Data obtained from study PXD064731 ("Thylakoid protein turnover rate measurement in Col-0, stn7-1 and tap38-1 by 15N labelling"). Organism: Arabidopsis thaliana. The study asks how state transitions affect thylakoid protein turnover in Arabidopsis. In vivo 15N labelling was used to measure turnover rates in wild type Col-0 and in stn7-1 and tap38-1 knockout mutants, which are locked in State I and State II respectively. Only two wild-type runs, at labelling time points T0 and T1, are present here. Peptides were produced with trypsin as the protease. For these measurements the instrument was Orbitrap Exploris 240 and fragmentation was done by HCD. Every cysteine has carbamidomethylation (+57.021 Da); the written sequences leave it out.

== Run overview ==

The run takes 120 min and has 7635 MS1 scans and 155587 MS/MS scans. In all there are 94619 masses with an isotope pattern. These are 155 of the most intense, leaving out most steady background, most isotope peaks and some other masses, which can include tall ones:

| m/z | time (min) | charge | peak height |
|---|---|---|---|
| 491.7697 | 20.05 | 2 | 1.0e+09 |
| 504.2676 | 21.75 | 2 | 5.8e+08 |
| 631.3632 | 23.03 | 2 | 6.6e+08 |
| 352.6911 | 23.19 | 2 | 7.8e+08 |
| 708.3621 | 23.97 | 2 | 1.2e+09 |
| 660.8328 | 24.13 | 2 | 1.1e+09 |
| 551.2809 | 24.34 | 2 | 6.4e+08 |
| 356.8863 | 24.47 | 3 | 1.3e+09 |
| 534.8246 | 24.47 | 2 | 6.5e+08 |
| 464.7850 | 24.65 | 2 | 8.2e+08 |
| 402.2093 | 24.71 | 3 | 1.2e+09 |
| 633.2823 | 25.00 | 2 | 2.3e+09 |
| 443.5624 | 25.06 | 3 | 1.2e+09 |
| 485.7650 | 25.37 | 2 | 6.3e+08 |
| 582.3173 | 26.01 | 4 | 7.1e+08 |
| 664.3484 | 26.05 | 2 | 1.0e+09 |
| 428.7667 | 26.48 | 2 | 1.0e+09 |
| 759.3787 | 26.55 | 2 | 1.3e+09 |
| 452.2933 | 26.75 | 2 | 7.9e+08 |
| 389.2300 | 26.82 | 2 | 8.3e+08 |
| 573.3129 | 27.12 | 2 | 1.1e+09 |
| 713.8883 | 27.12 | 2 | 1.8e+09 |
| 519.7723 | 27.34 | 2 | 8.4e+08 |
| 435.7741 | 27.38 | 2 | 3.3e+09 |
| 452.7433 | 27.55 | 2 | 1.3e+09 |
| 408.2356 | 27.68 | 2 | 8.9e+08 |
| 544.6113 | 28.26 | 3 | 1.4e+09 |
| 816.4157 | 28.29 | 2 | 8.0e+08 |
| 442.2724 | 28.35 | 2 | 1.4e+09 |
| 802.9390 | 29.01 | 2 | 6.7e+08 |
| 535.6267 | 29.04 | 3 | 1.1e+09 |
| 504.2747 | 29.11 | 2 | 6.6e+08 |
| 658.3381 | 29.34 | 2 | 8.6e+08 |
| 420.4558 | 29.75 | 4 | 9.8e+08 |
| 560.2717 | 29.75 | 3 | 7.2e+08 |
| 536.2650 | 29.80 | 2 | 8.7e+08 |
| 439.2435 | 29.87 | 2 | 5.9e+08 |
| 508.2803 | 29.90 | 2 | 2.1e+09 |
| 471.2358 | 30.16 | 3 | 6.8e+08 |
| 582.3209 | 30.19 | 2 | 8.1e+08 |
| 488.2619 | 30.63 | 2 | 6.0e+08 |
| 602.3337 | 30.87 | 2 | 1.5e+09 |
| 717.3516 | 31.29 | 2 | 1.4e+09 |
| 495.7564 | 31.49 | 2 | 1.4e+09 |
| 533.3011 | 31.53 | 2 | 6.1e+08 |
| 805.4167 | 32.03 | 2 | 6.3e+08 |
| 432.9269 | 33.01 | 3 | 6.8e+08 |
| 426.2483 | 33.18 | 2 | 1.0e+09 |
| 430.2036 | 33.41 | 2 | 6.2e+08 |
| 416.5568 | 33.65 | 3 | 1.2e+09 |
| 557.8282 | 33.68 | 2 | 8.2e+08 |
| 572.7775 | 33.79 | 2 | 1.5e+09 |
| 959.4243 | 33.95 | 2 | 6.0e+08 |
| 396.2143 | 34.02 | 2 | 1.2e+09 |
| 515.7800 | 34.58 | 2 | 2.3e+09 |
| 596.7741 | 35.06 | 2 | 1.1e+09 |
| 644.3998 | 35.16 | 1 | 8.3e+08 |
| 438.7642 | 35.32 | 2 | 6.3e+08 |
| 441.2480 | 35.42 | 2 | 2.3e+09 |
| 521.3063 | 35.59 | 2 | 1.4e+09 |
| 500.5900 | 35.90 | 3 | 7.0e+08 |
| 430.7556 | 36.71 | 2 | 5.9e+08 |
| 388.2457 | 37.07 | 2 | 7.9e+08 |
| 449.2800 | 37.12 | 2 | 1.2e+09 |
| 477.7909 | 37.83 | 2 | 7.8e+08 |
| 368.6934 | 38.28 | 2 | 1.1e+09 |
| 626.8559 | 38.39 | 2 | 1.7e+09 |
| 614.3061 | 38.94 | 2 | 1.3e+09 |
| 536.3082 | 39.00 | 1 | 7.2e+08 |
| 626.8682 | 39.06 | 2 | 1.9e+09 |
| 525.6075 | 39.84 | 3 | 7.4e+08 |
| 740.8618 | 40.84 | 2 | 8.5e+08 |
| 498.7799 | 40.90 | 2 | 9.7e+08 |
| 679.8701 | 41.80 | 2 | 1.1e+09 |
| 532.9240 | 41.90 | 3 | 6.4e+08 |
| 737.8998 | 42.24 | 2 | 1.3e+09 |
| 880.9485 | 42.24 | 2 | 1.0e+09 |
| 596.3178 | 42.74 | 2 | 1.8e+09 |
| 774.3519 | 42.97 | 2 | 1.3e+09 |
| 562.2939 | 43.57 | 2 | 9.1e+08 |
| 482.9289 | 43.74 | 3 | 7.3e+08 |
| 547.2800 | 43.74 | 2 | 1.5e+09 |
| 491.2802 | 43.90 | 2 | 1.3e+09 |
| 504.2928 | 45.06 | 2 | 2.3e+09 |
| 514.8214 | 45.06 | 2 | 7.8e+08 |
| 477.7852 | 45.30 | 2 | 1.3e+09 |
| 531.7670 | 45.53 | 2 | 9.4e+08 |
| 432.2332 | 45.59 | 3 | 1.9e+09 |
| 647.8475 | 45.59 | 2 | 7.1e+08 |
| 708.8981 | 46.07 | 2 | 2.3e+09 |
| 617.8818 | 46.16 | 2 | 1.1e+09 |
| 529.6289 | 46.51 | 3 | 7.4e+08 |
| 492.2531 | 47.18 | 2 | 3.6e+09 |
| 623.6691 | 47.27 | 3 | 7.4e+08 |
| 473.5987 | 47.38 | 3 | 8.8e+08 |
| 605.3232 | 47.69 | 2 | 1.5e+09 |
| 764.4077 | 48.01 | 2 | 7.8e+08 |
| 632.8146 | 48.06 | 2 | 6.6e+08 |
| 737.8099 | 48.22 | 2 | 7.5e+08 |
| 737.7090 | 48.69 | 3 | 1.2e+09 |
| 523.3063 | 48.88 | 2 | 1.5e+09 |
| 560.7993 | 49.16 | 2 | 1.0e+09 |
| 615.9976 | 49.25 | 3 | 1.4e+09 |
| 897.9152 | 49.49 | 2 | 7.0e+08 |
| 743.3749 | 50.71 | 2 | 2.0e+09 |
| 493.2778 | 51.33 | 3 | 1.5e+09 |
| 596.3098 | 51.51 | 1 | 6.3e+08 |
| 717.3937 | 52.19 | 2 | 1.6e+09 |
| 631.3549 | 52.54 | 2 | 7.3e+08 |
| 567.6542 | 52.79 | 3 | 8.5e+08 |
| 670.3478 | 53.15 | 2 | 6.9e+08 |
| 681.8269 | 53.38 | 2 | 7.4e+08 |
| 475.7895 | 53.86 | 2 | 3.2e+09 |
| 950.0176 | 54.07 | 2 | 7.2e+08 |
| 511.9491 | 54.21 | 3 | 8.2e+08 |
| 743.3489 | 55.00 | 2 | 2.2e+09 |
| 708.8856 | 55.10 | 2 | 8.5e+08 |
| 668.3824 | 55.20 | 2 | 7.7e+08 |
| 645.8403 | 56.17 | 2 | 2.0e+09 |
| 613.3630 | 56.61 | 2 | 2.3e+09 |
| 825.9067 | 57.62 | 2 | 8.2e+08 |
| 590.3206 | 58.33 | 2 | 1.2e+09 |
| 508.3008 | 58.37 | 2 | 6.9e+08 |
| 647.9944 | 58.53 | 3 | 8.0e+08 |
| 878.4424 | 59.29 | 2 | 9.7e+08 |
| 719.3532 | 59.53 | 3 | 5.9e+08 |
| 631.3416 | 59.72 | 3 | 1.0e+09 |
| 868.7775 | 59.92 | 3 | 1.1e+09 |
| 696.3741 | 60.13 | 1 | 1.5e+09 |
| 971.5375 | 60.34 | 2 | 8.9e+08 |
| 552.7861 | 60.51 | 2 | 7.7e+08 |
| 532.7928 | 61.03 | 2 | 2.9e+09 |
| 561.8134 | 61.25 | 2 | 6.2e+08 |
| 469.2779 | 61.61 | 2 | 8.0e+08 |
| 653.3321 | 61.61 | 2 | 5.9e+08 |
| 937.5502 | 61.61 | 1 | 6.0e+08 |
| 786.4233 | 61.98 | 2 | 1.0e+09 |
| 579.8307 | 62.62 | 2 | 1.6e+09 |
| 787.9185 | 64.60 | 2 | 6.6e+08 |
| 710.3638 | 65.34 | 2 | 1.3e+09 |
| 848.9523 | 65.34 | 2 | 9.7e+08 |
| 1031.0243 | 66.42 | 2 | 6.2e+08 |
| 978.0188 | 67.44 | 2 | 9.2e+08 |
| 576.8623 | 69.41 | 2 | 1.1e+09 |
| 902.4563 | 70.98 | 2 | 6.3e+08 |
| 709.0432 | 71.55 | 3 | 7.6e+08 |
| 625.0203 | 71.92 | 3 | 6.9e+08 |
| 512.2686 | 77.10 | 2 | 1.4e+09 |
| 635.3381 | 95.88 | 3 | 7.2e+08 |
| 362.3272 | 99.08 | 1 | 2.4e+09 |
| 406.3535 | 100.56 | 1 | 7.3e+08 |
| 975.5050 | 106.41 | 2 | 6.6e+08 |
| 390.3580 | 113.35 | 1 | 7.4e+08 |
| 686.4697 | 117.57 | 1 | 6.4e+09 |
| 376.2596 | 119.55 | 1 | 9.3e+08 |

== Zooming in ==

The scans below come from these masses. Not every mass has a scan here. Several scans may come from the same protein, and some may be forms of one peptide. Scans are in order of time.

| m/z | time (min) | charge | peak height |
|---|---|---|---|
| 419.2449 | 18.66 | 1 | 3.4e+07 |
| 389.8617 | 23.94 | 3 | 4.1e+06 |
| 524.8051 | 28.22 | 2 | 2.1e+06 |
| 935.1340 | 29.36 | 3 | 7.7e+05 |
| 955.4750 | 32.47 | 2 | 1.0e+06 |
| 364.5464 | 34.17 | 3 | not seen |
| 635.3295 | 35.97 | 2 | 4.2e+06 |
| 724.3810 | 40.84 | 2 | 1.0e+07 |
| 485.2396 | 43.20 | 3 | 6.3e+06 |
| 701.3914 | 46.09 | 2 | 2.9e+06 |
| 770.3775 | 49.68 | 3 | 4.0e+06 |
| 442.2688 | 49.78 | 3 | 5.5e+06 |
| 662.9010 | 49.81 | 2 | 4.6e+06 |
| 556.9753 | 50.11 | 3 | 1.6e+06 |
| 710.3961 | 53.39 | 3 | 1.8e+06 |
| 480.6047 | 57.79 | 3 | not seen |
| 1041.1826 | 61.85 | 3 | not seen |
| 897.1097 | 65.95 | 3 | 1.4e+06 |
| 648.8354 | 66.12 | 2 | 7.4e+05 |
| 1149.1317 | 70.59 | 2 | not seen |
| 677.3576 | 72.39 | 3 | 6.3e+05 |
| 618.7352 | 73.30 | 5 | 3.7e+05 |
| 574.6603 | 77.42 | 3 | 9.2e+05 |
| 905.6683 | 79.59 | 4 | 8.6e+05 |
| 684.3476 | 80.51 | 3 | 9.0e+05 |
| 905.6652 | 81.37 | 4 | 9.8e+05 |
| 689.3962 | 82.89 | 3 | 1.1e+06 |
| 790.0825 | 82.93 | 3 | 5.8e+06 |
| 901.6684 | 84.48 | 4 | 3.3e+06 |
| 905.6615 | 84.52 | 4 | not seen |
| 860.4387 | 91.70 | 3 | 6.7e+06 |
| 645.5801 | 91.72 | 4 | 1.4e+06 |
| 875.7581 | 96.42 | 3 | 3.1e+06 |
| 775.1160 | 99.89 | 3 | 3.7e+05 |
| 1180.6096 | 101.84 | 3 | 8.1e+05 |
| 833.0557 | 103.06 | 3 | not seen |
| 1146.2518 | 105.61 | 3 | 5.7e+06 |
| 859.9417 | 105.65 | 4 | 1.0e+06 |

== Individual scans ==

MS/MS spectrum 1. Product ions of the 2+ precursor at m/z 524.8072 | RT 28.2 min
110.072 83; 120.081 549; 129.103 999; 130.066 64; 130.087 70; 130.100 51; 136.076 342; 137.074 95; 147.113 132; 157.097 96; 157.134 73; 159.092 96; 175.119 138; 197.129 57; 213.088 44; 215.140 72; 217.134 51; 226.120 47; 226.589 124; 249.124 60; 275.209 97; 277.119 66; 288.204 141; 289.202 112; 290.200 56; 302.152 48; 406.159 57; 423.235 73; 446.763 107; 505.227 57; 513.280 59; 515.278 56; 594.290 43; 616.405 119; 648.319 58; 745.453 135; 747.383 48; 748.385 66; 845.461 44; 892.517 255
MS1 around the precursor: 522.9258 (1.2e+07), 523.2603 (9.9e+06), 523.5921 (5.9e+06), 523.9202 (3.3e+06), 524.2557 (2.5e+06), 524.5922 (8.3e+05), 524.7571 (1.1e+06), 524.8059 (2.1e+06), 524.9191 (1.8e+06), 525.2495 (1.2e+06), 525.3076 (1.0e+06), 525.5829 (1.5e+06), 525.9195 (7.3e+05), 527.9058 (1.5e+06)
Matches:
1. GVFEEVIKK [very strong, 98%]
Ions assigned:
147.113,y1 +K
275.209,y2 +K
616.405,y5 +EVI
745.453,y6 +E
892.517,y7 +F
446.763,y7++
157.097,b2 +GV
130.087,y1-NH3
129.103,a2
249.124,int FE-CO
277.119,int FE
505.227,int VFEE
120.081,immonium F

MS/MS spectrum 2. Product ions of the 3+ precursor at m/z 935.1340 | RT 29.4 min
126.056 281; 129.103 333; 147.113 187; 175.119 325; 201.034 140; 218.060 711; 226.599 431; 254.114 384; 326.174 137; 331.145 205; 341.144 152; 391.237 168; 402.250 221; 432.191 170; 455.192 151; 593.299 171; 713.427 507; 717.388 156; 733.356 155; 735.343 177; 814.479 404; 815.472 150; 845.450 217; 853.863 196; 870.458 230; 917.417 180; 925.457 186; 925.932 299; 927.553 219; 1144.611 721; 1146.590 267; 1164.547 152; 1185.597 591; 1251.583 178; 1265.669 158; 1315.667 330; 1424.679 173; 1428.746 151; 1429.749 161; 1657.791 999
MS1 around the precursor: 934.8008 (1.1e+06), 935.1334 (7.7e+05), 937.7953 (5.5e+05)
Matches: no peptide assigned

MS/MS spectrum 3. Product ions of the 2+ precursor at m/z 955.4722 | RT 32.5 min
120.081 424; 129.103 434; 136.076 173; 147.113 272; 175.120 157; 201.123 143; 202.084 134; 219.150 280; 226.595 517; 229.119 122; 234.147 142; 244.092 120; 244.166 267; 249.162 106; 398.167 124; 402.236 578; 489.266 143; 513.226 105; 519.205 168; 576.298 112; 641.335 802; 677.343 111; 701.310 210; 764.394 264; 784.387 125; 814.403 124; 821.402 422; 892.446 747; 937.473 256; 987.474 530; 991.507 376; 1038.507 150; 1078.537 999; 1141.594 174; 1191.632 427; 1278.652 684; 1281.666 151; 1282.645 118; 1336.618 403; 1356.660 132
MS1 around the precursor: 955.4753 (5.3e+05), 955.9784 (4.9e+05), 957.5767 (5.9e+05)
Matches:
1. TSSNELSISVAGSTSSPASK [very strong, 99%]
Ions assigned:
147.113,y1 +K
234.147,y2 +S
402.236,y4 +PA
489.266,y5 +S
576.298,y6 +S
677.343,y7 +T
764.394,y8 +S
821.402,y9 +G
892.446,y10 +A
991.507,y11 +V
1078.537,y12 +S
1191.632,y13 +I
1278.652,y14 +S
519.205,b5
129.103,y1-H2O
701.310,b7-H2O
814.403,b8-H2O
201.123,int LS
202.084,int SN
244.092,int NE

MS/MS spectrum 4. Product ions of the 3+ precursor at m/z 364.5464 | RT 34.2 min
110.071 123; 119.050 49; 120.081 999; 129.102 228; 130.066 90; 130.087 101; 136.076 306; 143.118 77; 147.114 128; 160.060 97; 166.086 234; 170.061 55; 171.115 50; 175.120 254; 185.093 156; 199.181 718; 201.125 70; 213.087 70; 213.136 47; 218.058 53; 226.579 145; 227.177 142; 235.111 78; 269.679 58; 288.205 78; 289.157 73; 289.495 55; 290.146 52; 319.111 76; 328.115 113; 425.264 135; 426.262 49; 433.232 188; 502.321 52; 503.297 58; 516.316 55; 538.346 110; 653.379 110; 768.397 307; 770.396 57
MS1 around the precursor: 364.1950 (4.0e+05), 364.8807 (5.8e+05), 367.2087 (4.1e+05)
Matches:
1. LLPDDIHIR [very strong, 99%]
Ions assigned:
175.120,y1 +R
288.205,y2 +I
425.264,y3 +H
213.136,y3++
538.346,y4 +I
269.679,y4++
653.379,y5 +D
768.397,y6 +D
433.232,y7++ +P
289.157,y7+++
227.177,b2 +LL
199.181,a2
328.115,int PDD
110.071,immonium H

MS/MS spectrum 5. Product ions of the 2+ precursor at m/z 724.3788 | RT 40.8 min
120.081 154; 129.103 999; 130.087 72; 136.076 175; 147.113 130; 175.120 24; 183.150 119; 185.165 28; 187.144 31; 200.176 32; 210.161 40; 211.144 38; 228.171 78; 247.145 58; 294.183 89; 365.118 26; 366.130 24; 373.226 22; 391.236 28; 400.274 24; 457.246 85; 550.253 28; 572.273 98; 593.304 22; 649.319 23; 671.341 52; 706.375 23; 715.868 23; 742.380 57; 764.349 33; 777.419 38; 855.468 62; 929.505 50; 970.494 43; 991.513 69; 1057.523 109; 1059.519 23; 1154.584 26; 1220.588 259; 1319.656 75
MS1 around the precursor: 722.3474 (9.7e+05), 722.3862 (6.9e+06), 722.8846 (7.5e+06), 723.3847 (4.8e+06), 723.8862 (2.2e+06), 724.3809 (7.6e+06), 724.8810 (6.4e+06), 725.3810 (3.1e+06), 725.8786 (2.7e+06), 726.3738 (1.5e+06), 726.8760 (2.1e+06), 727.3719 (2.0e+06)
Matches:
1. KVYSDLAVDYFK [very strong, 99%]
Ions assigned:
147.113,y1 +K
294.183,y2 +F
457.246,y3 +Y
572.273,y4 +D
671.341,y5 +V
742.380,y6 +A
855.468,y7 +L
970.494,y8 +D
1057.523,y9 +S
1220.588,y10 +Y
1319.656,y11 +V
228.171,b2 +KV
391.236,b3 +Y
706.375,b6 +SDL
777.419,b7 +A
991.513,b9 +VD
1154.584,b10 +Y
129.103,y1-H2O
130.087,y1-NH3
210.161,b2-H2O
211.144,b2-NH3
373.226,b3-H2O
200.176,a2
715.868,parent-NH3++
366.130,int YSD
120.081,immonium F
136.076,immonium Y

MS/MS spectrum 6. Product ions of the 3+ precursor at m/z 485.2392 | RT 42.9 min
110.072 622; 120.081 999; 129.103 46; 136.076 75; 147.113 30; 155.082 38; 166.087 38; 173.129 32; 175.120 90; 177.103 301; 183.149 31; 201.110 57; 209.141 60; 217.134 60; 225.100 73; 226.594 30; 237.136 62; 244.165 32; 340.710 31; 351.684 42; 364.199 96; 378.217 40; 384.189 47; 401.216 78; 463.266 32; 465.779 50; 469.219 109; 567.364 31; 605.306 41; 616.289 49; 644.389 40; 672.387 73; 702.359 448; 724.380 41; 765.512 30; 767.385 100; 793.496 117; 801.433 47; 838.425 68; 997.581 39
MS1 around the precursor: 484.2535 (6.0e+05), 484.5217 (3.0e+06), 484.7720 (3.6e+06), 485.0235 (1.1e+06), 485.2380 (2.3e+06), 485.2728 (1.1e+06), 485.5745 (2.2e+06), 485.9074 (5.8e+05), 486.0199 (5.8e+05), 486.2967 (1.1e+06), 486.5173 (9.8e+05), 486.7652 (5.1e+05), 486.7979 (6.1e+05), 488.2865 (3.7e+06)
Matches:
1. HSPFFAGYRPQF [weak, 60%]
Ions assigned:
166.087,y1 +F
767.385,y6
384.189,y6++
838.425,y7 +A
225.100,b2 +HS
469.219,b4 +PF
616.289,b5 +F
110.072,immonium H
120.081,immonium F
136.076,immonium Y

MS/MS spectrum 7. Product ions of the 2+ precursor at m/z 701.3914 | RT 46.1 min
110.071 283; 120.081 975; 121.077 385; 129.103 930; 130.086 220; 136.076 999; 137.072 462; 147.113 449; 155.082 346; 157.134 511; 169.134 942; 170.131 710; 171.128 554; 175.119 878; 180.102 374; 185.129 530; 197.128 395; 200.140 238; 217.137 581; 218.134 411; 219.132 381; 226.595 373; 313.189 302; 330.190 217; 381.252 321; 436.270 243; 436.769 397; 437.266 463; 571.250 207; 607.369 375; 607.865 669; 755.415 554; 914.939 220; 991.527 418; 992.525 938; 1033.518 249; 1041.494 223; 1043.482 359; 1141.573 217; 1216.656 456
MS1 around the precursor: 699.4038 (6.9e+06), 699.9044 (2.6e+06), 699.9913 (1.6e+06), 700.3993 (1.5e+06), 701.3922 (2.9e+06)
Matches:
1. PGGGATELTVSATLK [weak, 50%]
Ions assigned:
147.113,y1 +K
155.082,b2 +PG
129.103,y1-H2O
130.086,y1-NH3
137.072,b2-H2O

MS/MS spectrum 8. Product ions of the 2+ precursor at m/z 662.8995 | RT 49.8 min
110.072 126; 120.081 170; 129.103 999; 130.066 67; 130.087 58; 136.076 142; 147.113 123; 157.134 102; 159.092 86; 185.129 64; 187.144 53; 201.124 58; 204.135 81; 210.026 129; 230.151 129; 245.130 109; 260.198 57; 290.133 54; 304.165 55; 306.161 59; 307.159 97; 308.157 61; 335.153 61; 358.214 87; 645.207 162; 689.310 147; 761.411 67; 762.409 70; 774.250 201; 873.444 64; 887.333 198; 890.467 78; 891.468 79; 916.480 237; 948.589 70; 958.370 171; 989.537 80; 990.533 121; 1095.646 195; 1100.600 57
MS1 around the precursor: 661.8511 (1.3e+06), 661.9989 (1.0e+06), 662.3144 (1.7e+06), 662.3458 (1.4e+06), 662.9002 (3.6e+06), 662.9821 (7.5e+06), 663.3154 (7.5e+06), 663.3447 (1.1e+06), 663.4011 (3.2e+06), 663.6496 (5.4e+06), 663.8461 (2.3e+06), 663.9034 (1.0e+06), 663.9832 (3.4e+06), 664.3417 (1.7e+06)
Matches:
1. TKFEAIIYVLK [strong, 85%]
Ions assigned:
147.113,y1 +K
260.198,y2 +L
948.589,y8
1095.646,y9 +F
230.151,b2 +TK
129.103,y1-H2O
130.087,y1-NH3
120.081,immonium F
136.076,immonium Y

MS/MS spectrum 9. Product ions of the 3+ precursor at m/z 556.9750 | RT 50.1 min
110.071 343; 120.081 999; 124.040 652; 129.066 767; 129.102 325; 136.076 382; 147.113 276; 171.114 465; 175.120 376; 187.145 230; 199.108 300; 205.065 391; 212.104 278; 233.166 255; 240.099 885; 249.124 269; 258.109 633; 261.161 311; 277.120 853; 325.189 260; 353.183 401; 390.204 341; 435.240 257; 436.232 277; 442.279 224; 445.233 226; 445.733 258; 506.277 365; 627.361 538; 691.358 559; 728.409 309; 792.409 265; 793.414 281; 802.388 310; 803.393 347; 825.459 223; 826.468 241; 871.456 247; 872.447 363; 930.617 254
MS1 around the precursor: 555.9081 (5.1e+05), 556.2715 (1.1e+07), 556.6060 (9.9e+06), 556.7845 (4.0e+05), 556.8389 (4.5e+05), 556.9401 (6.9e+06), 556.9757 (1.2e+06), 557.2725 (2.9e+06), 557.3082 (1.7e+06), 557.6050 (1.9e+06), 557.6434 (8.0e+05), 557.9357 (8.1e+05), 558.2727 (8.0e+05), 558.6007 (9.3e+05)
Matches:
1. GM[Oxidation]LEEYPLHPLLLK [strong, 90%]
Ions assigned:
147.113,y1 +K
187.145,y3++ +LL
930.617,y8
205.065,b2 +GM[Oxidation]
129.102,y1-H2O
110.071,immonium H
136.076,immonium Y

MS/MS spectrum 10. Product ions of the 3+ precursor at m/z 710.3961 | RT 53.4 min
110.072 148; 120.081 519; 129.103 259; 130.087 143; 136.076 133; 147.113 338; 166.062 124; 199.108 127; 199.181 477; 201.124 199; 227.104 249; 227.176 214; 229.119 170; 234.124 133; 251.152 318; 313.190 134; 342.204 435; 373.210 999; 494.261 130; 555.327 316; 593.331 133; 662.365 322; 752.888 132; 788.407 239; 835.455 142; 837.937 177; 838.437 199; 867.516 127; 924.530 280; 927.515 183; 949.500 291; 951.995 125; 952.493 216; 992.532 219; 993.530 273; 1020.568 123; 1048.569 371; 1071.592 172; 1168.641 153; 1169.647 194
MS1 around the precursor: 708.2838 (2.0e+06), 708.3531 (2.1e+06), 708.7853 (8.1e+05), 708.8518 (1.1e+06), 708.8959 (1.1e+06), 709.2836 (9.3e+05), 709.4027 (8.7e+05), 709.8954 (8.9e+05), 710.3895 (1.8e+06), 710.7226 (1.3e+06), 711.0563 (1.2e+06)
Matches:
1. LLDIVACTTAFGPSKPPVSR [strong, 90%]
Ions assigned:
555.327,y5
867.516,y8 +PSK
924.530,y9 +G
1071.592,y10 +F
752.888,y14++
788.407,y15++ +A
837.937,y16++ +V
951.995,y18++ +DI
227.176,b2 +LL
342.204,b3 +D
199.181,a2
313.190,int PSK
120.081,immonium F
838.437,y16++ isotope
952.493,y18++ isotope

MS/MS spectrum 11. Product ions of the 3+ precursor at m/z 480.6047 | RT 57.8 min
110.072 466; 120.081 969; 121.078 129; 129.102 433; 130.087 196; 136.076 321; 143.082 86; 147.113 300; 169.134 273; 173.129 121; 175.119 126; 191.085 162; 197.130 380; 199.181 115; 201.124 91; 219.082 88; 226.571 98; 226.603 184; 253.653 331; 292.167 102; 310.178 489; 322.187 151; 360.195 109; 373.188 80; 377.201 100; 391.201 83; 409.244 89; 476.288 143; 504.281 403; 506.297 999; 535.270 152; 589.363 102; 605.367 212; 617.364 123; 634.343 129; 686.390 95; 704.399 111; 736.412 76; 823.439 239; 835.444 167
Matches:
1. KFDIISMVPVYK [very strong, 99%]
Ions assigned:
147.113,y1 +K
310.178,y2 +Y
409.244,y3 +V
506.297,y4 +P
253.653,y4++
605.367,y5 +V
736.412,y6 +M
823.439,y7 +S
391.201,b3 +KFD
504.281,b4 +I
617.364,b5 +I
704.399,b6 +S
835.444,b7 +M
129.102,y1-H2O
130.087,y1-NH3
292.167,y2-H2O
360.195,y6-NH3++
373.188,b3-H2O
686.390,b6-H2O
476.288,a4
169.134,int VP-CO
173.129,int IS-CO
191.085,int SM-CO
197.130,int VP
201.124,int IS
219.082,int SM
120.081,immonium F
136.076,immonium Y

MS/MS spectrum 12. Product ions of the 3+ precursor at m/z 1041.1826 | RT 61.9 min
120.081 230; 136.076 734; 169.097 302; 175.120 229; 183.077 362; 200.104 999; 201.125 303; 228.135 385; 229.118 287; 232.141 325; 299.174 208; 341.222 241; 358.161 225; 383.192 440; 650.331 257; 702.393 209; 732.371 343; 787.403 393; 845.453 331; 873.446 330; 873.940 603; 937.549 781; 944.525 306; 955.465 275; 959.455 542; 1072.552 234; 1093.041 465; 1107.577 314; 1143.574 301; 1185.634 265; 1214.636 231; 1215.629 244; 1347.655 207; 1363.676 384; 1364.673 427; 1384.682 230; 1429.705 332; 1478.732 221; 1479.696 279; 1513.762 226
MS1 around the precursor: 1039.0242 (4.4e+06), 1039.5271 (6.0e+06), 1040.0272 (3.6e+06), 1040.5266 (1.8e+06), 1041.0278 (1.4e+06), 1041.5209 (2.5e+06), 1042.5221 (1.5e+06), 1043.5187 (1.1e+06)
Matches:
1. LNDGHILQDIDIEDQSEGGANALNVNSLR with an M+1 precursor [weak, 55%]
Ions assigned:
175.120,y1 +R
702.393,y6
1185.634,y12
228.135,b2 +LN
650.331,b6
1384.682,y14-NH3
959.455,b17-H2O++

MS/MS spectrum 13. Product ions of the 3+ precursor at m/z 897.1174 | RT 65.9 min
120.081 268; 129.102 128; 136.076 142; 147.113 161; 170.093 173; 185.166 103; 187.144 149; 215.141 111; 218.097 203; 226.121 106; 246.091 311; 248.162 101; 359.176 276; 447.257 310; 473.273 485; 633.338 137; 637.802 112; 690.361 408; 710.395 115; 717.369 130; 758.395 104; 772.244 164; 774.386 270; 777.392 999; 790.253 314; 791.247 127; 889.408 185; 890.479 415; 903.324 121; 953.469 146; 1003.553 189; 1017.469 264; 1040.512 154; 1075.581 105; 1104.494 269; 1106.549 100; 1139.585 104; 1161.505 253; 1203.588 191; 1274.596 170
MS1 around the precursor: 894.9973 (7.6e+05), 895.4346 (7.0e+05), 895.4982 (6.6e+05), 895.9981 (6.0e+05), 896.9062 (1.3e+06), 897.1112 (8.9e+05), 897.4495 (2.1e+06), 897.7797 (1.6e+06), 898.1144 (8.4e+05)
Matches:
1. NMITGAAQMDGAILVVSGADGPM[Oxidation]PQTK [strong, 90%]
Ions assigned:
147.113,y1 +K
248.162,y2 +T
473.273,y4 +PQ
717.369,y6 +PM[Oxidation]
774.386,y7 +G
889.408,y8 +D
1017.469,y10 +GA
1104.494,y11 +S
1203.588,y12 +V
246.091,b2 +NM
359.176,b3 +I
1161.505,b12
1274.596,b13 +I
129.102,y1-H2O
953.469,y10-CH4SO
1106.549,y23-H2O++
218.097,a2

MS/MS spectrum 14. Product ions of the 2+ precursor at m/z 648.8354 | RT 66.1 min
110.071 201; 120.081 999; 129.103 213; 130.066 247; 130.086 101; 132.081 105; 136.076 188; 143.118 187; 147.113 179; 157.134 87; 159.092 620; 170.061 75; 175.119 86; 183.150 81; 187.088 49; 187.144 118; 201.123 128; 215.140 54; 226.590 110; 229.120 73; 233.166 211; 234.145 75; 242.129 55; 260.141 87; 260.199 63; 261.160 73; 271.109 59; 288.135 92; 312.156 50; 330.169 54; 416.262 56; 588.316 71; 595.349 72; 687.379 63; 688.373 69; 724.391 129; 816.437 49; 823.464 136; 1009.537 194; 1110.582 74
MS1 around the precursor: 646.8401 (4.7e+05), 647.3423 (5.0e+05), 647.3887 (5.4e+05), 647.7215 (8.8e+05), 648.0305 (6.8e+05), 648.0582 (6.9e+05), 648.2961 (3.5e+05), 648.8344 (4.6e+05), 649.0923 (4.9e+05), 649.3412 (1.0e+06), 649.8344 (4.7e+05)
Matches:
1. WTWVETFISK [very strong, 99%]
Ions assigned:
147.113,y1 +K
234.145,y2 +S
595.349,y5 +TFI
724.391,y6 +E
823.464,y7 +V
1009.537,y8 +W
1110.582,y9 +T
288.135,b2 +WT
129.103,y1-H2O
130.086,y1-NH3
260.141,a2
201.123,int IS
229.120,int VE
233.166,int FI-CO
261.160,int FI
312.156,int VET-H2O
330.169,int VET
120.081,immonium F
159.092,immonium W

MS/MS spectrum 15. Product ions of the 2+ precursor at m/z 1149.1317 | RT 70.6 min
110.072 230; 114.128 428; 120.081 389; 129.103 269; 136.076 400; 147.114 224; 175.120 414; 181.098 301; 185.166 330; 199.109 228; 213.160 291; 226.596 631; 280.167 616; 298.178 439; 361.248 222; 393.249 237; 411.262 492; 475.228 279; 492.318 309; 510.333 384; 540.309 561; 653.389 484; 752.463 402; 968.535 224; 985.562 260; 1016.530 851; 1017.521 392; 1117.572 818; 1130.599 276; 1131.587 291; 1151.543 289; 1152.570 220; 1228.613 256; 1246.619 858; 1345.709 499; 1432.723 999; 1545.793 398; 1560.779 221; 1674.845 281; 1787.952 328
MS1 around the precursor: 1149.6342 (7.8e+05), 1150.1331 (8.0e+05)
Matches:
1. VLPTVIEISVETPDESQVTLK [very strong, 99%]
Ions assigned:
147.114,y1 +K
361.248,y3 +TL
1016.530,y9
1117.572,y10 +T
1246.619,y11 +E
1345.709,y12 +V
1432.723,y13 +S
1545.793,y14 +I
1674.845,y15 +E
1787.952,y16 +I
213.160,b2 +VL
411.262,b4 +PT
510.333,b5 +V
752.463,b7 +IE
129.103,y1-H2O
1228.613,y11-H2O
393.249,b4-H2O
492.318,b5-H2O
185.166,a2
181.098,int PT-H2O
199.109,int PT
280.167,int PTV-H2O
298.178,int PTV
540.309,int PTVIE
653.389,int PTVIEI

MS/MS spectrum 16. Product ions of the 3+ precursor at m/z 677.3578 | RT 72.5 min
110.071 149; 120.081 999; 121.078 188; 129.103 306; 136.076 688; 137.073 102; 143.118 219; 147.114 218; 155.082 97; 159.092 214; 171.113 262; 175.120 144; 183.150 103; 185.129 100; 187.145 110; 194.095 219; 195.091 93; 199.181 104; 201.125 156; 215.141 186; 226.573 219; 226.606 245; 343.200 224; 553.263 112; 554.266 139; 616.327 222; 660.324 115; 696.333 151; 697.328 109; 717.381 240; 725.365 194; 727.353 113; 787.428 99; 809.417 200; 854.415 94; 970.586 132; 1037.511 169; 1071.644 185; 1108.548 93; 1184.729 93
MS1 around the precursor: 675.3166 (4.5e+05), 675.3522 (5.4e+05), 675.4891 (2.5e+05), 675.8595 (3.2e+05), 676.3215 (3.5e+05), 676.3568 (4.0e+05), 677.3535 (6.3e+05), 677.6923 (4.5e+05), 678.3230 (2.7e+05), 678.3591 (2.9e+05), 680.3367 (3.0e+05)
Matches:
1. GHLSVSDLLDYITPDSGIK [very strong, 99%]
Ions assigned:
147.114,y1 +K
616.327,y6
717.381,y7 +T
1108.548,y10 +DYI
725.365,y13++ +DLL
195.091,b2 +GH
696.333,b7
809.417,b8 +L
1037.511,b10 +LD
129.103,y1-H2O
110.071,immonium H
136.076,immonium Y

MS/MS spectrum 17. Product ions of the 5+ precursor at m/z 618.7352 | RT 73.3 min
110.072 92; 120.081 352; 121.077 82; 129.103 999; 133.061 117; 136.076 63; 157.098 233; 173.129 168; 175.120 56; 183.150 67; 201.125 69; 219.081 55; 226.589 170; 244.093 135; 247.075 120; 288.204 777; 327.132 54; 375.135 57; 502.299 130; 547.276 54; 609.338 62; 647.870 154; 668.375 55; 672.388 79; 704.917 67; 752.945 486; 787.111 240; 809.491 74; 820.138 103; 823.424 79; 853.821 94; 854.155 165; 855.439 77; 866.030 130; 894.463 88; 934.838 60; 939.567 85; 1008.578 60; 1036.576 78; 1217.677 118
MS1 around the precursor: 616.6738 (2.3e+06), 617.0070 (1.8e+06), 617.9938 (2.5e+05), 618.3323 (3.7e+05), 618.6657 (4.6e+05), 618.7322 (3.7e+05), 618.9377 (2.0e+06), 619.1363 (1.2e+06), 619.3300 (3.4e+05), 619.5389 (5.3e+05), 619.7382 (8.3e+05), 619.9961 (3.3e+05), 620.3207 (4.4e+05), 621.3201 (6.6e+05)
Matches:
1. GVMDQTVGEGTHFLIPILQRPHIFDIR [very strong, 99%]
Ions assigned:
175.120,y1 +R
288.204,y2 +I
647.870,y10++
752.945,y12++ +PI
502.299,y12+++
809.491,y13++ +I
866.030,y14++ +L
939.567,y15++ +F
787.111,y20+++
820.138,y21+++ +V
853.821,y22+++ +T
934.838,y24+++ +DQ
157.098,b2 +GV
1036.576,y8-NH3
129.103,a2
173.129,int TV-CO
201.125,int TV
219.081,int MD-CO
244.093,int DQ
247.075,int MD
375.135,int MDQ
110.072,immonium H
120.081,immonium F
854.155,y22+++ isotope

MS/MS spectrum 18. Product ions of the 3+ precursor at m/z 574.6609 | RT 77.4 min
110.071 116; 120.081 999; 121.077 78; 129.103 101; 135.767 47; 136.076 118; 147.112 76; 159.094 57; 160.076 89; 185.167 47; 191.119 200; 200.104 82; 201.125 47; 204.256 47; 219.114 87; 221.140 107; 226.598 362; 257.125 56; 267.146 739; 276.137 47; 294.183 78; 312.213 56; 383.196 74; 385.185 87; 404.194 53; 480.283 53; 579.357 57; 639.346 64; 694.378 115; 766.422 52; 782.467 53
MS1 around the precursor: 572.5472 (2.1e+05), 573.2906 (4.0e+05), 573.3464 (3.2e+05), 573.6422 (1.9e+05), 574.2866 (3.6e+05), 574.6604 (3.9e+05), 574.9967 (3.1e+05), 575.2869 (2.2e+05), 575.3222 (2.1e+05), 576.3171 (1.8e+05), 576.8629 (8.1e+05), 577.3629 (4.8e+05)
Matches:
1. AFLLHSLFVDVSVFK [very strong, 99%]
Ions assigned:
147.112,y1 +K
294.183,y2 +F
480.283,y4 +SV
579.357,y5 +V
694.378,y6 +D
639.346,y11++
219.114,b2 +AF
782.467,b7
129.103,y1-H2O
191.119,a2
201.125,int SL
110.071,immonium H
120.081,immonium F

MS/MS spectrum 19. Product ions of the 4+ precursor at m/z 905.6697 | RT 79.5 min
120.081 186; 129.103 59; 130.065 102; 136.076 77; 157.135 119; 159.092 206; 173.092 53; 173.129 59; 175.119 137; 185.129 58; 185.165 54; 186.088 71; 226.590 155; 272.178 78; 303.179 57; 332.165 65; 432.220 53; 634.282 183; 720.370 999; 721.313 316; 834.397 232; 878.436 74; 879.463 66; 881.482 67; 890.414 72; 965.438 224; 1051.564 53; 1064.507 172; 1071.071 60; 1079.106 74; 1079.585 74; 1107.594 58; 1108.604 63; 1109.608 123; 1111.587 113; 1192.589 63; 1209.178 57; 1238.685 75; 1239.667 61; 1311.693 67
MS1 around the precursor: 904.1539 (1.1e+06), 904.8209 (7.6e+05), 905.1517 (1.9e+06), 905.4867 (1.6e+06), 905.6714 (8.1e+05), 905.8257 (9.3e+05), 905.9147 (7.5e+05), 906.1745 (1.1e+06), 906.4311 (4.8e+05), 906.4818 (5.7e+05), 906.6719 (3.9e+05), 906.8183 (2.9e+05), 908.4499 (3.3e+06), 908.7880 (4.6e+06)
Matches:
1. AIM[Oxidation]SNEEFDNLKEELMWEGSSVVMLSSDEQR [strong, 85%]
Ions assigned:
175.119,y1 +R
303.179,y2 +Q
432.220,y3 +E
634.282,y5 +SD
721.313,y6 +S
834.397,y7 +L
965.438,y8 +M
1064.507,y9 +V
185.129,b2 +AI
332.165,b3 +M[Oxidation]
890.414,b15++
157.135,a2
120.081,immonium F
159.092,immonium W

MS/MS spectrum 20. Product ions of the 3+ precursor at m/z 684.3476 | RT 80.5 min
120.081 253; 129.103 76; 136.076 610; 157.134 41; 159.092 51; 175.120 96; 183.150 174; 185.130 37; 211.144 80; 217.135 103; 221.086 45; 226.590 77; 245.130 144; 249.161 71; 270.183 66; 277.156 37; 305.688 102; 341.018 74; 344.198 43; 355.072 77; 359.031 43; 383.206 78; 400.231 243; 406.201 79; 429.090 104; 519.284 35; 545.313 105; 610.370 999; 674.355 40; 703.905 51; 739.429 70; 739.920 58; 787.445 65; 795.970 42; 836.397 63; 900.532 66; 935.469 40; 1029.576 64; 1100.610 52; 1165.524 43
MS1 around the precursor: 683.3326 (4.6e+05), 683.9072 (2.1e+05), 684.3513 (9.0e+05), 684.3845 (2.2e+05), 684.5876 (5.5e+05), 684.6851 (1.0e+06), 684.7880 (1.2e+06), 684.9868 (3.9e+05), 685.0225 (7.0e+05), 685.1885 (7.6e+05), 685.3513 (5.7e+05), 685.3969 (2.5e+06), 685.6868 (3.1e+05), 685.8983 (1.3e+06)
Matches:
1. IYELMDAVDDYIPIPQR [very strong, 99%]
Ions assigned:
175.120,y1 +R
400.231,y3 +PQ
610.370,y5 +PI
305.688,y5++
277.156,b2 +IY
406.201,b3 +E
519.284,b4 +L
836.397,b7 +MDA
935.469,b8 +V
1165.524,b10 +DD
383.206,y3-NH3
249.161,a2
183.150,int IP-CO
211.144,int IP
136.076,immonium Y

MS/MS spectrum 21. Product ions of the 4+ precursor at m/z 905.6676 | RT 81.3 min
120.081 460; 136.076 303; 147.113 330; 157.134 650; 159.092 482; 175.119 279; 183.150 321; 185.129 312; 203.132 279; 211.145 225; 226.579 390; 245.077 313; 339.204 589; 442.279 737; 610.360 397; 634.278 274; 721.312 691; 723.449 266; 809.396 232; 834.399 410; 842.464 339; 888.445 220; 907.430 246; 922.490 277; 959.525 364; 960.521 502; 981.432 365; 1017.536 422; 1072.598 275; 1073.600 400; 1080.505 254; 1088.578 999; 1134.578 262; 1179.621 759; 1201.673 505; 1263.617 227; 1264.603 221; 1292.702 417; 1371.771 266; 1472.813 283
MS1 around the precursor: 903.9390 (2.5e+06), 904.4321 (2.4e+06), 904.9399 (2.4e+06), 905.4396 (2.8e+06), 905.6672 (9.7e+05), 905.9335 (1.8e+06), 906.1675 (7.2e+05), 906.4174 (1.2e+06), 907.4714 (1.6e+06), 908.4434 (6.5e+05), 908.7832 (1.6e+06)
The same precursor as scan 19, but 2 min later. A modification may sit on another residue here, which would move the fragments between the two sites. Recurring here: that scan's b2, y1, y5, y6 and y7.
Matches:
1. AIMSNEEFDNLKEELMWEGSSVVM[Oxidation]LSSDEQR [weak, 60%]
Ions assigned:
175.119,y1 +R
634.278,y5
721.312,y6 +S
834.399,y7 +L
981.432,y8 +M[Oxidation]
1080.505,y9 +V
185.129,b2 +AI
157.134,a2
120.081,immonium F
159.092,immonium W

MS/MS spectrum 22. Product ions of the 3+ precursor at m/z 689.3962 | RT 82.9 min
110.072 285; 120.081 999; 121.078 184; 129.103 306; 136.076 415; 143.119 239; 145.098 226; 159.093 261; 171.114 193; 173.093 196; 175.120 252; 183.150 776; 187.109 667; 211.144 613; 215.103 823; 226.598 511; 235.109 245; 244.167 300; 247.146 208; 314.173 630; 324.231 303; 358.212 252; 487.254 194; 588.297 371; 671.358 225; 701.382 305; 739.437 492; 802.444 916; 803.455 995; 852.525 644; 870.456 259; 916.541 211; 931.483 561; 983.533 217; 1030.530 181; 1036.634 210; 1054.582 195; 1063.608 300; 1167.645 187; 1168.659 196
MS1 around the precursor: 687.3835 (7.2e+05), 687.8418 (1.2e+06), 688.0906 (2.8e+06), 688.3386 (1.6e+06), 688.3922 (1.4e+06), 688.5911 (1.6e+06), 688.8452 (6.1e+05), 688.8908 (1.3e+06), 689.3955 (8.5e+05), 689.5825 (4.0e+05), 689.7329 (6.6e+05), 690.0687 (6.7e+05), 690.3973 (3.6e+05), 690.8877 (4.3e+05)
Matches:
1. IPIISGSALLAVETLTENPK [very strong, 99%]
Ions assigned:
244.167,y2 +PK
358.212,y3 +N
487.254,y4 +E
588.297,y5 +T
701.382,y6 +L
802.444,y7 +T
931.483,y8 +E
1030.530,y9 +V
211.144,b2 +IP
324.231,b3 +I
739.437,b8
852.525,b9 +L
1036.634,b11 +LA
129.103,y1-H2O
183.150,a2

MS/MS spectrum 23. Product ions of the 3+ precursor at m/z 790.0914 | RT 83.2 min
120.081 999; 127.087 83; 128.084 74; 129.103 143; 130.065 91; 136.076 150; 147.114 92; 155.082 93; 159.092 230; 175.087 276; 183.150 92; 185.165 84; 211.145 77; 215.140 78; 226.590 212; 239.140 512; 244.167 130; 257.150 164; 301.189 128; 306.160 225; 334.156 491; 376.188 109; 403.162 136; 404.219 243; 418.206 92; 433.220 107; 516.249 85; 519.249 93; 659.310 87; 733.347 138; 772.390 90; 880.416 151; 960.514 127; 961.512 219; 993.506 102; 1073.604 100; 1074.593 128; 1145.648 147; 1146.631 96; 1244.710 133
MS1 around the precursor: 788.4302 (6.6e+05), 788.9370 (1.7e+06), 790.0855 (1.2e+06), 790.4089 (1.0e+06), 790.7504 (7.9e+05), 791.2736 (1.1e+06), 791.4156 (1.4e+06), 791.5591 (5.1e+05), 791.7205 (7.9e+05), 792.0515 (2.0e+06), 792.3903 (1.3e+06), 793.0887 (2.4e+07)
Matches:
1. AAFGLGTAATVLNTSLFTVDGGER [strong, 90%]
Ions assigned:
418.206,y4
733.347,y7 +TVD
880.416,y8 +F
993.506,y9 +L
960.514,b11
1073.604,b12 +L
120.081,immonium F

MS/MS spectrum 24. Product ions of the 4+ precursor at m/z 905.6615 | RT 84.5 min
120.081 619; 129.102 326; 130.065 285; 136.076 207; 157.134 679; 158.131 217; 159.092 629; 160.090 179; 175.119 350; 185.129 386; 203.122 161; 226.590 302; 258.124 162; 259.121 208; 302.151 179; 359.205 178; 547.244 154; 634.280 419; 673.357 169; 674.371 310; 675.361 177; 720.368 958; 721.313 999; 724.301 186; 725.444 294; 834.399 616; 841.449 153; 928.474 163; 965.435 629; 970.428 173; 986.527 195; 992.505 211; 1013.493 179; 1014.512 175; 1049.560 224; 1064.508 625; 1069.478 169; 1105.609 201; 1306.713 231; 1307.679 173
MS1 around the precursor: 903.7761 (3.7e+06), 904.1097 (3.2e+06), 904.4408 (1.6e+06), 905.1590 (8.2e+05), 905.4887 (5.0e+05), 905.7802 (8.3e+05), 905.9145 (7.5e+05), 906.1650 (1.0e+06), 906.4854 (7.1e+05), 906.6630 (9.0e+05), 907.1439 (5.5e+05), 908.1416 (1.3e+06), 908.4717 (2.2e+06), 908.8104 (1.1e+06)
The same precursor as scan 19, but 5 min later. A modification may sit on another residue here, which would move the fragments between the two sites. Shared peaks include that scan's b2, y1, y5, y6, y7, y8 and y9.
Matches:
1. AIMSNEEFDNLKEELM[Oxidation]WEGSSVVMLSSDEQR [weak, 55%]
2. AIM[Oxidation]SNEEFDNLKEELMWEGSSVVMLSSDEQR [very weak, 35%]
Positional isomers that this scan does not fully resolve.
Ions assigned for the leading candidate:
175.119,y1 +R
547.244,y4 +DEQ
634.280,y5 +S
721.313,y6 +S
834.399,y7 +L
965.435,y8 +M
1064.508,y9 +V
185.129,b2 +AI
157.134,a2
120.081,immonium F
159.092,immonium W

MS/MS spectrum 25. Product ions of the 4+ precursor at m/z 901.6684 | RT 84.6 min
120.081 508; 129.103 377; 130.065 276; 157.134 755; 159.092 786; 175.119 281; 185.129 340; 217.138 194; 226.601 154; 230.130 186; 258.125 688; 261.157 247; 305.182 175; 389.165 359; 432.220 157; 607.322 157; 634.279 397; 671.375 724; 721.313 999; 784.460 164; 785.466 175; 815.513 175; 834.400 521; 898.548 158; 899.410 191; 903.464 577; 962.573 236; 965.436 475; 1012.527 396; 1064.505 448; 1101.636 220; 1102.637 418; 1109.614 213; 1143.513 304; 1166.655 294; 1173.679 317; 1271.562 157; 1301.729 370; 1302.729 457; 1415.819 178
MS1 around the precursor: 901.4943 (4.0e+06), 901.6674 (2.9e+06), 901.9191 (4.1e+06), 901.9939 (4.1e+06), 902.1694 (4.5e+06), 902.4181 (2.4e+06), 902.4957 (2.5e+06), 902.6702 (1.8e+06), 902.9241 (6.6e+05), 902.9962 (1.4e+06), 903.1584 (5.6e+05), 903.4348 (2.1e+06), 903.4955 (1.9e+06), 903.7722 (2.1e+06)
Against scan 19, this peptide measures about 16.01 Da lighter. Recurring here: that scan's b2, y1, y3, y5, y6, y7, y8 and y9.
Matches:
1. AIMSNEEFDNLKEELMWEGSSVVMLSSDEQR [strong, 90%]
Ions assigned:
175.119,y1 +R
432.220,y3 +EQ
634.279,y5 +SD
721.313,y6 +S
834.400,y7 +L
965.436,y8 +M
1064.505,y9 +V
185.129,b2 +AI
157.134,a2
120.081,immonium F
159.092,immonium W
Probable second peptide in the scan: WAMLGAAGFIIPEALNK [z=2] - b2 258.125, y2 261.157, b3 389.165, y6 671.375, y7 784.460, y10 1101.636

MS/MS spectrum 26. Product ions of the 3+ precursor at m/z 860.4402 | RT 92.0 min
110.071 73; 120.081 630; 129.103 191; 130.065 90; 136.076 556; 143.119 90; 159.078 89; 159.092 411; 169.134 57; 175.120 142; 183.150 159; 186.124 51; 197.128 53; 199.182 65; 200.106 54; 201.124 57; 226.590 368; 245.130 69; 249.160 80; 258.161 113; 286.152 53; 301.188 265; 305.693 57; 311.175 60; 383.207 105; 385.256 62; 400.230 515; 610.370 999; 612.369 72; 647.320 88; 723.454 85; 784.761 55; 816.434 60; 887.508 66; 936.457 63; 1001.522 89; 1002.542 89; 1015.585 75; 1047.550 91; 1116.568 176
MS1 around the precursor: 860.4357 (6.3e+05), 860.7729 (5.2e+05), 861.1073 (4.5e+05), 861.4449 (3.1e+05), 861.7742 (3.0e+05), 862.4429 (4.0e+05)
Against scan 20, this peptide measures about 528.28 Da heavier. The peaks in common include scan 20's y1, y3, y5 and y5++. Shifted by that mass: scan 20's b4 to 1047.550 (b8 here).
Matches:
1. WVDKIYELMDAVDDYIPIPQR [strong, 90%]
Ions assigned:
175.120,y1 +R
400.230,y3 +PQ
610.370,y5 +PI
305.693,y5++
723.454,y6 +I
1001.522,y8 +DY
1116.568,y9 +D
286.152,b2 +WV
1047.550,b8
647.320,b10++ +MD
383.207,y3-NH3
258.161,a2
136.076,immonium Y
159.092,immonium W

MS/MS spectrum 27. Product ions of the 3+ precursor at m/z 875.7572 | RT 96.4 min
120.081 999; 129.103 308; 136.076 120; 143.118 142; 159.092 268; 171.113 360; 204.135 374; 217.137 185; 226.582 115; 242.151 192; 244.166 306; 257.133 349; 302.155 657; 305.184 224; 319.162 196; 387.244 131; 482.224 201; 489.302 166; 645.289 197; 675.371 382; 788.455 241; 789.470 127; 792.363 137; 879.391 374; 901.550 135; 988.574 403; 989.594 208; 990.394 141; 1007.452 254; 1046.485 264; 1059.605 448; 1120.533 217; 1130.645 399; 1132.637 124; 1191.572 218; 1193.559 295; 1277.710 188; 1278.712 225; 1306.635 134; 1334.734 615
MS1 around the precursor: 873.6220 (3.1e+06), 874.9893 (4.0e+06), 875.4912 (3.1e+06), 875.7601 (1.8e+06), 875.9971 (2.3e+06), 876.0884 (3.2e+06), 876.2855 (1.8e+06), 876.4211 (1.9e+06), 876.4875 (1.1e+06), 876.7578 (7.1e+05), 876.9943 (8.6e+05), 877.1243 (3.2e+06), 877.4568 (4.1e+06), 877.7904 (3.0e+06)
Matches:
1. KTIGEMEQEFLQALQSFYYDGK [very strong, 99%]
Ions assigned:
204.135,y2 +GK
319.162,y3 +D
482.224,y4 +Y
645.289,y5 +Y
792.363,y6 +F
879.391,y7 +S
1007.452,y8 +Q
1120.533,y9 +L
1191.572,y10 +A
1046.485,b9
1193.559,b10 +F
1306.635,b11 +L
129.103,y1-H2O
120.081,immonium F
136.076,immonium Y
Probable second peptide in the scan: VAMIGFAASLLGEALTGK [z=2] - b2 171.113, b3 302.155, y3 305.184, y5 489.302, y7 675.371, y8 788.455, y10 988.574, y11 1059.605, y12 1130.645, y13 1277.710, y14 1334.734

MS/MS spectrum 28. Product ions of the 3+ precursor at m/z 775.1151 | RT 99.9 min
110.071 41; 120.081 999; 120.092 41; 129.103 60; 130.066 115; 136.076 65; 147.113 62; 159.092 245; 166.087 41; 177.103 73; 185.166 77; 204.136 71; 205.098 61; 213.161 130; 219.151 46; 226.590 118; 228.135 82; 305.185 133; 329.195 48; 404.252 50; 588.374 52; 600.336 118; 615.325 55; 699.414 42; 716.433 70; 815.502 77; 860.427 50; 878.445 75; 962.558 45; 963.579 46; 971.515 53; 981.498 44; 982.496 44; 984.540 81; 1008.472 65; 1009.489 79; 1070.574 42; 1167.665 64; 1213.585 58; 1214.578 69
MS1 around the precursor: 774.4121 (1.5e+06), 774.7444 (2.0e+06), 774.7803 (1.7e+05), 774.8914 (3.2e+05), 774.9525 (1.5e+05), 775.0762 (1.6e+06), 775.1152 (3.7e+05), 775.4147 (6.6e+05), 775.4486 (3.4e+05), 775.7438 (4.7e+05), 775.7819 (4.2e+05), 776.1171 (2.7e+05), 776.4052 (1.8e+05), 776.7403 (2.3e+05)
Matches:
1. LLRTLGSSALEARHTSAQVIAK with an M+1 precursor [very weak, 30%]
Ions assigned:
147.113,y1 +K
716.433,y7
129.103,y1-H2O
699.414,y7-NH3
110.071,immonium H

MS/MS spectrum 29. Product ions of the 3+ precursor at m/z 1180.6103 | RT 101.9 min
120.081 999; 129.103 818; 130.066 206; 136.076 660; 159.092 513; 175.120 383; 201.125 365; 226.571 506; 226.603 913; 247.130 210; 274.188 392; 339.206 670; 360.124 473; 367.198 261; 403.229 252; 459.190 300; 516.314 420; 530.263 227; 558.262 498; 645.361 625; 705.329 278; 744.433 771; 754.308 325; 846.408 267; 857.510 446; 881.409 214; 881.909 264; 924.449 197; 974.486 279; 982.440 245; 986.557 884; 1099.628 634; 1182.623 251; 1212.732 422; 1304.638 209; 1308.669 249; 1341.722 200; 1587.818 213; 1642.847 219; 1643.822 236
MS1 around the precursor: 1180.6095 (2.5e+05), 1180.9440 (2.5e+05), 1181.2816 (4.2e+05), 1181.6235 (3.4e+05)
Matches:
1. [Gln->pyro-Glu]-QVGVPDM[Oxidation]VVFLNKEDQVDDAELLELVELEVR [strong, 90%]
Ions assigned:
175.120,y1 +R
274.188,y2 +V
403.229,y3 +E
516.314,y4 +L
645.361,y5 +E
744.433,y6 +V
857.510,y7 +L
986.557,y8 +E
1099.628,y9 +L
1212.732,y10 +L
1642.847,y14
1308.669,y22++
367.198,b4
924.449,b9
360.124,int PDM[Oxidation]
459.190,int VPDM[Oxidation]
558.262,int PDM[Oxidation]VV
705.329,int PDM[Oxidation]VVF
120.081,immonium F

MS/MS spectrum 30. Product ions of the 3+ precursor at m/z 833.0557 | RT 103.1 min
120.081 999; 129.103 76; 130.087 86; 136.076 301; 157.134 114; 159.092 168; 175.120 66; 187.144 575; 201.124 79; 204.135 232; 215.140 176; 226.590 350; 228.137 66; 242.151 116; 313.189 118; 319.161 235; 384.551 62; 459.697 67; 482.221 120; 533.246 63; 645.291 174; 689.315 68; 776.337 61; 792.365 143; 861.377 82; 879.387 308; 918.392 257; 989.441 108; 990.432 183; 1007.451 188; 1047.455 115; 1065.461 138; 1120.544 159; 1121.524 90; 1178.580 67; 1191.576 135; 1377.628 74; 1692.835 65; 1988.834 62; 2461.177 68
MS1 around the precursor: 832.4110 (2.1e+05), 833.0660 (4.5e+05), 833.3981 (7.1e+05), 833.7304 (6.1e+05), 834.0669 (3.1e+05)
Relative to scan 27, the neutral mass is about 128.10 Da lighter. Shared peaks include that scan's y2, y3, y5, y6, y7, y8, y9 and y10. Shifted by that mass: scan 27's b9 to 918.392 (b8 here), b10 to 1065.461 (b9 here).
Matches:
1. TIGEMEQEFLQALQSFYYDGK [very strong, 99%]
Ions assigned:
204.135,y2 +GK
319.161,y3 +D
645.291,y5 +YY
792.365,y6 +F
879.387,y7 +S
1007.451,y8 +Q
1120.544,y9 +L
1191.576,y10 +A
215.140,b2 +TI
918.392,b8
1065.461,b9 +F
1377.628,b12 +LQA
129.103,y1-H2O
130.087,y1-NH3
861.377,y7-H2O
989.441,y8-H2O
990.432,y8-NH3
1047.455,b9-H2O
187.144,a2
242.151,int LQ
313.189,int LQA
120.081,immonium F
136.076,immonium Y

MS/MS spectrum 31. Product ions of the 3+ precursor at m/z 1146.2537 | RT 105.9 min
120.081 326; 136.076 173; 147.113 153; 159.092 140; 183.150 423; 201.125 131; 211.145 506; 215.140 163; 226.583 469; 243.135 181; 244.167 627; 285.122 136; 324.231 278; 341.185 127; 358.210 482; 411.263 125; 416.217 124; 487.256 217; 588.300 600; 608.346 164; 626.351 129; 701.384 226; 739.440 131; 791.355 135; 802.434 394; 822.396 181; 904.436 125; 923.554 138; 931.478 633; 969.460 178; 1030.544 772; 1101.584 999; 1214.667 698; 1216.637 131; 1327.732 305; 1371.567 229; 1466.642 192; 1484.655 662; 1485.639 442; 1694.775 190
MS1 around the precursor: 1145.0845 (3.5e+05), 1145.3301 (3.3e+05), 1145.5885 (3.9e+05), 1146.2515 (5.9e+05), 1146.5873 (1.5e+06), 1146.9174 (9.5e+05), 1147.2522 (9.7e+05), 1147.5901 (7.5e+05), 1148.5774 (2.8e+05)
Relative to scan 22, the neutral mass is about 1370.57 Da heavier. The peaks in common include scan 22's y2, y3, y4, y5, y6, y7, y8 and y9. Shifted by that mass: scan 22's b3 to 1694.775 (b15 here).
Matches:
1. ELLSSYEFN[Deamidated]GDDIPIISGSALLAVETLTENPK [strong, 90%]
Ions assigned:
147.113,y1 +K
244.167,y2 +P
358.210,y3 +N
487.256,y4 +E
588.300,y5 +T
701.384,y6 +L
802.434,y7 +T
931.478,y8 +E
1030.544,y9 +V
1101.584,y10 +A
1214.667,y11 +L
243.135,b2 +EL
822.396,b7
969.460,b8 +F
1371.567,b12
1484.655,b13 +I
1694.775,b15 +PI
341.185,y3-NH3
1466.642,b13-H2O
215.140,a2
183.150,int IP-CO
201.125,int LS
211.145,int IP
324.231,int IPI
411.263,int PIIS
120.081,immonium F
136.076,immonium Y

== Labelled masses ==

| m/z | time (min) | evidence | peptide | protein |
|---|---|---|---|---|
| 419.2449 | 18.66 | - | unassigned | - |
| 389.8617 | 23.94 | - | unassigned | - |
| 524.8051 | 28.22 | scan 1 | GVFEEVIKK | Tetratricopeptide repeat (TPR)-like superfamily protein (A0A654E862) |
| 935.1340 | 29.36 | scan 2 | unassigned | - |
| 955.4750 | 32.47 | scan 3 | TSSNELSISVAGSTSSPASK | REC2 |
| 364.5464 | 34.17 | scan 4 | LLPDDIHIR | Patatin (A0A178W4A0) |
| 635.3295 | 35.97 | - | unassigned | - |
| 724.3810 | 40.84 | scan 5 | KVYSDLAVDYFK | PGRL1A |
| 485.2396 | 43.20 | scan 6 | HSPFFAGYRPQF (uncertain) | TUFA, if the peptide is right |
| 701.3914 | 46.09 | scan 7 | PGGGATELTVSATLK (uncertain) | CCT3, if the peptide is right |
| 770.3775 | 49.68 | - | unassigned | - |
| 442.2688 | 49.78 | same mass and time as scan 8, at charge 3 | TKFEAIIYVLK | TUFA |
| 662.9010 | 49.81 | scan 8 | TKFEAIIYVLK | TUFA |
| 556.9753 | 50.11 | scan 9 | GM[Oxidation]LEEYPLHPLLLK | Tetratricopeptide repeat (TPR)-like superfamily protein (A0A654E862) |
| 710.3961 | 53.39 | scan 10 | LLDIVACTTAFGPSKPPVSR | REC2 |
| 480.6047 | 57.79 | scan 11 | KFDIISMVPVYK | REC2 |
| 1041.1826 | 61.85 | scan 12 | LNDGHILQDIDIEDQSEGGANALNVNSLR with an M+1 precursor (uncertain) | REC2, if the peptide is right |
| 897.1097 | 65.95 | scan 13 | NMITGAAQMDGAILVVSGADGPM[Oxidation]PQTK | TUFA |
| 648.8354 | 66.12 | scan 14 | WTWVETFISK | REC2 |
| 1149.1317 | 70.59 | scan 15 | VLPTVIEISVETPDESQVTLK | REC2 |
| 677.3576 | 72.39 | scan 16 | GHLSVSDLLDYITPDSGIK | REC2 |
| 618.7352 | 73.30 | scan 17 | GVMDQTVGEGTHFLIPILQRPHIFDIR | PHB3 |
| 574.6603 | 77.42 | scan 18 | AFLLHSLFVDVSVFK | REC2 |
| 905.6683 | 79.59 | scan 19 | AIM[Oxidation]SNEEFDNLKEELMWEGSSVVMLSSDEQR | PGRL1A (or a close relative) |
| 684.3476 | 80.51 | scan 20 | IYELMDAVDDYIPIPQR | TUFA |
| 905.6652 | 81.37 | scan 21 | AIMSNEEFDNLKEELMWEGSSVVM[Oxidation]LSSDEQR (uncertain) | PGRL1A (or a close relative), if the peptide is right |
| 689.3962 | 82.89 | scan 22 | IPIISGSALLAVETLTENPK | TUFA |
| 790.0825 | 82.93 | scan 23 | AAFGLGTAATVLNTSLFTVDGGER | PHB3 |
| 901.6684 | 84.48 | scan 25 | AIMSNEEFDNLKEELMWEGSSVVMLSSDEQR | PGRL1A (or a close relative) |
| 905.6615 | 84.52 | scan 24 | AIMSNEEFDNLKEELM[Oxidation]WEGSSVVMLSSDEQR (site uncertain) | PGRL1A (or a close relative) |
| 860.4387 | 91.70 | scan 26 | WVDKIYELMDAVDDYIPIPQR | TUFA |
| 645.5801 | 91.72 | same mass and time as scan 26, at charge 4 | WVDKIYELMDAVDDYIPIPQR | TUFA |
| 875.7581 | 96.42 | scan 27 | KTIGEMEQEFLQALQSFYYDGK | PGRL1A |
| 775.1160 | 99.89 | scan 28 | LLRTLGSSALEARHTSAQVIAK with an M+1 precursor (only a guess) | - |
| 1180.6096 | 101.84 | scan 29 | [Gln->pyro-Glu]-QVGVPDM[Oxidation]VVFLNKEDQVDDAELLELVELEVR | TUFA |
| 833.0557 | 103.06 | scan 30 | TIGEMEQEFLQALQSFYYDGK | PGRL1A |
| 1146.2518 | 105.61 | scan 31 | ELLSSYEFN[Deamidated]GDDIPIISGSALLAVETLTENPK | TUFA |
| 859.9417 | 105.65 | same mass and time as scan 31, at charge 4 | ELLSSYEFN[Deamidated]GDDIPIISGSALLAVETLTENPK | TUFA |

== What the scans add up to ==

- Scans 1 and 9: 2 peptides of Tetratricopeptide repeat (TPR)-like superfamily protein (AN1_LOCUS497, A0A654E862). These scans cover residues 62-70 and 127-140 of its 315 residues.
- Scans 3, 10, 11, 14, 15, 16 and 18: 7 peptides of Protein REDUCED CHLOROPLAST COVERAGE 2 (REC2, F4JKH6). These scans cover residues 24-44, 114-133, 376-390, 817-826, 872-883, 1137-1155 and 1296-1315 of its 1819 residues. Scan 12 may belong here too.
- Scans 5, 19, 24, 25, 27 and 30: 4 peptides of PGR5-like protein 1A, chloroplastic (PGRL1A, Q8H112). These scans cover residues 90-142 and 189-200 of its 324 residues. 1 of the peptides could also come from a close relative. Scan 21 may belong here too.
- Scans 8, 13, 20, 22, 26, 29 and 31: 7 peptides of Elongation factor Tu, chloroplastic (TUFA, P17745). These scans cover residues 158-184, 192-254, 262-282 and 380-390 of its 476 residues. Scan 6 may belong here too.
- Scans 17 and 23: 2 peptides of Prohibitin-3, mitochondrial (PHB3, O04331). These scans cover residues 17-40 and 49-75 of its 277 residues.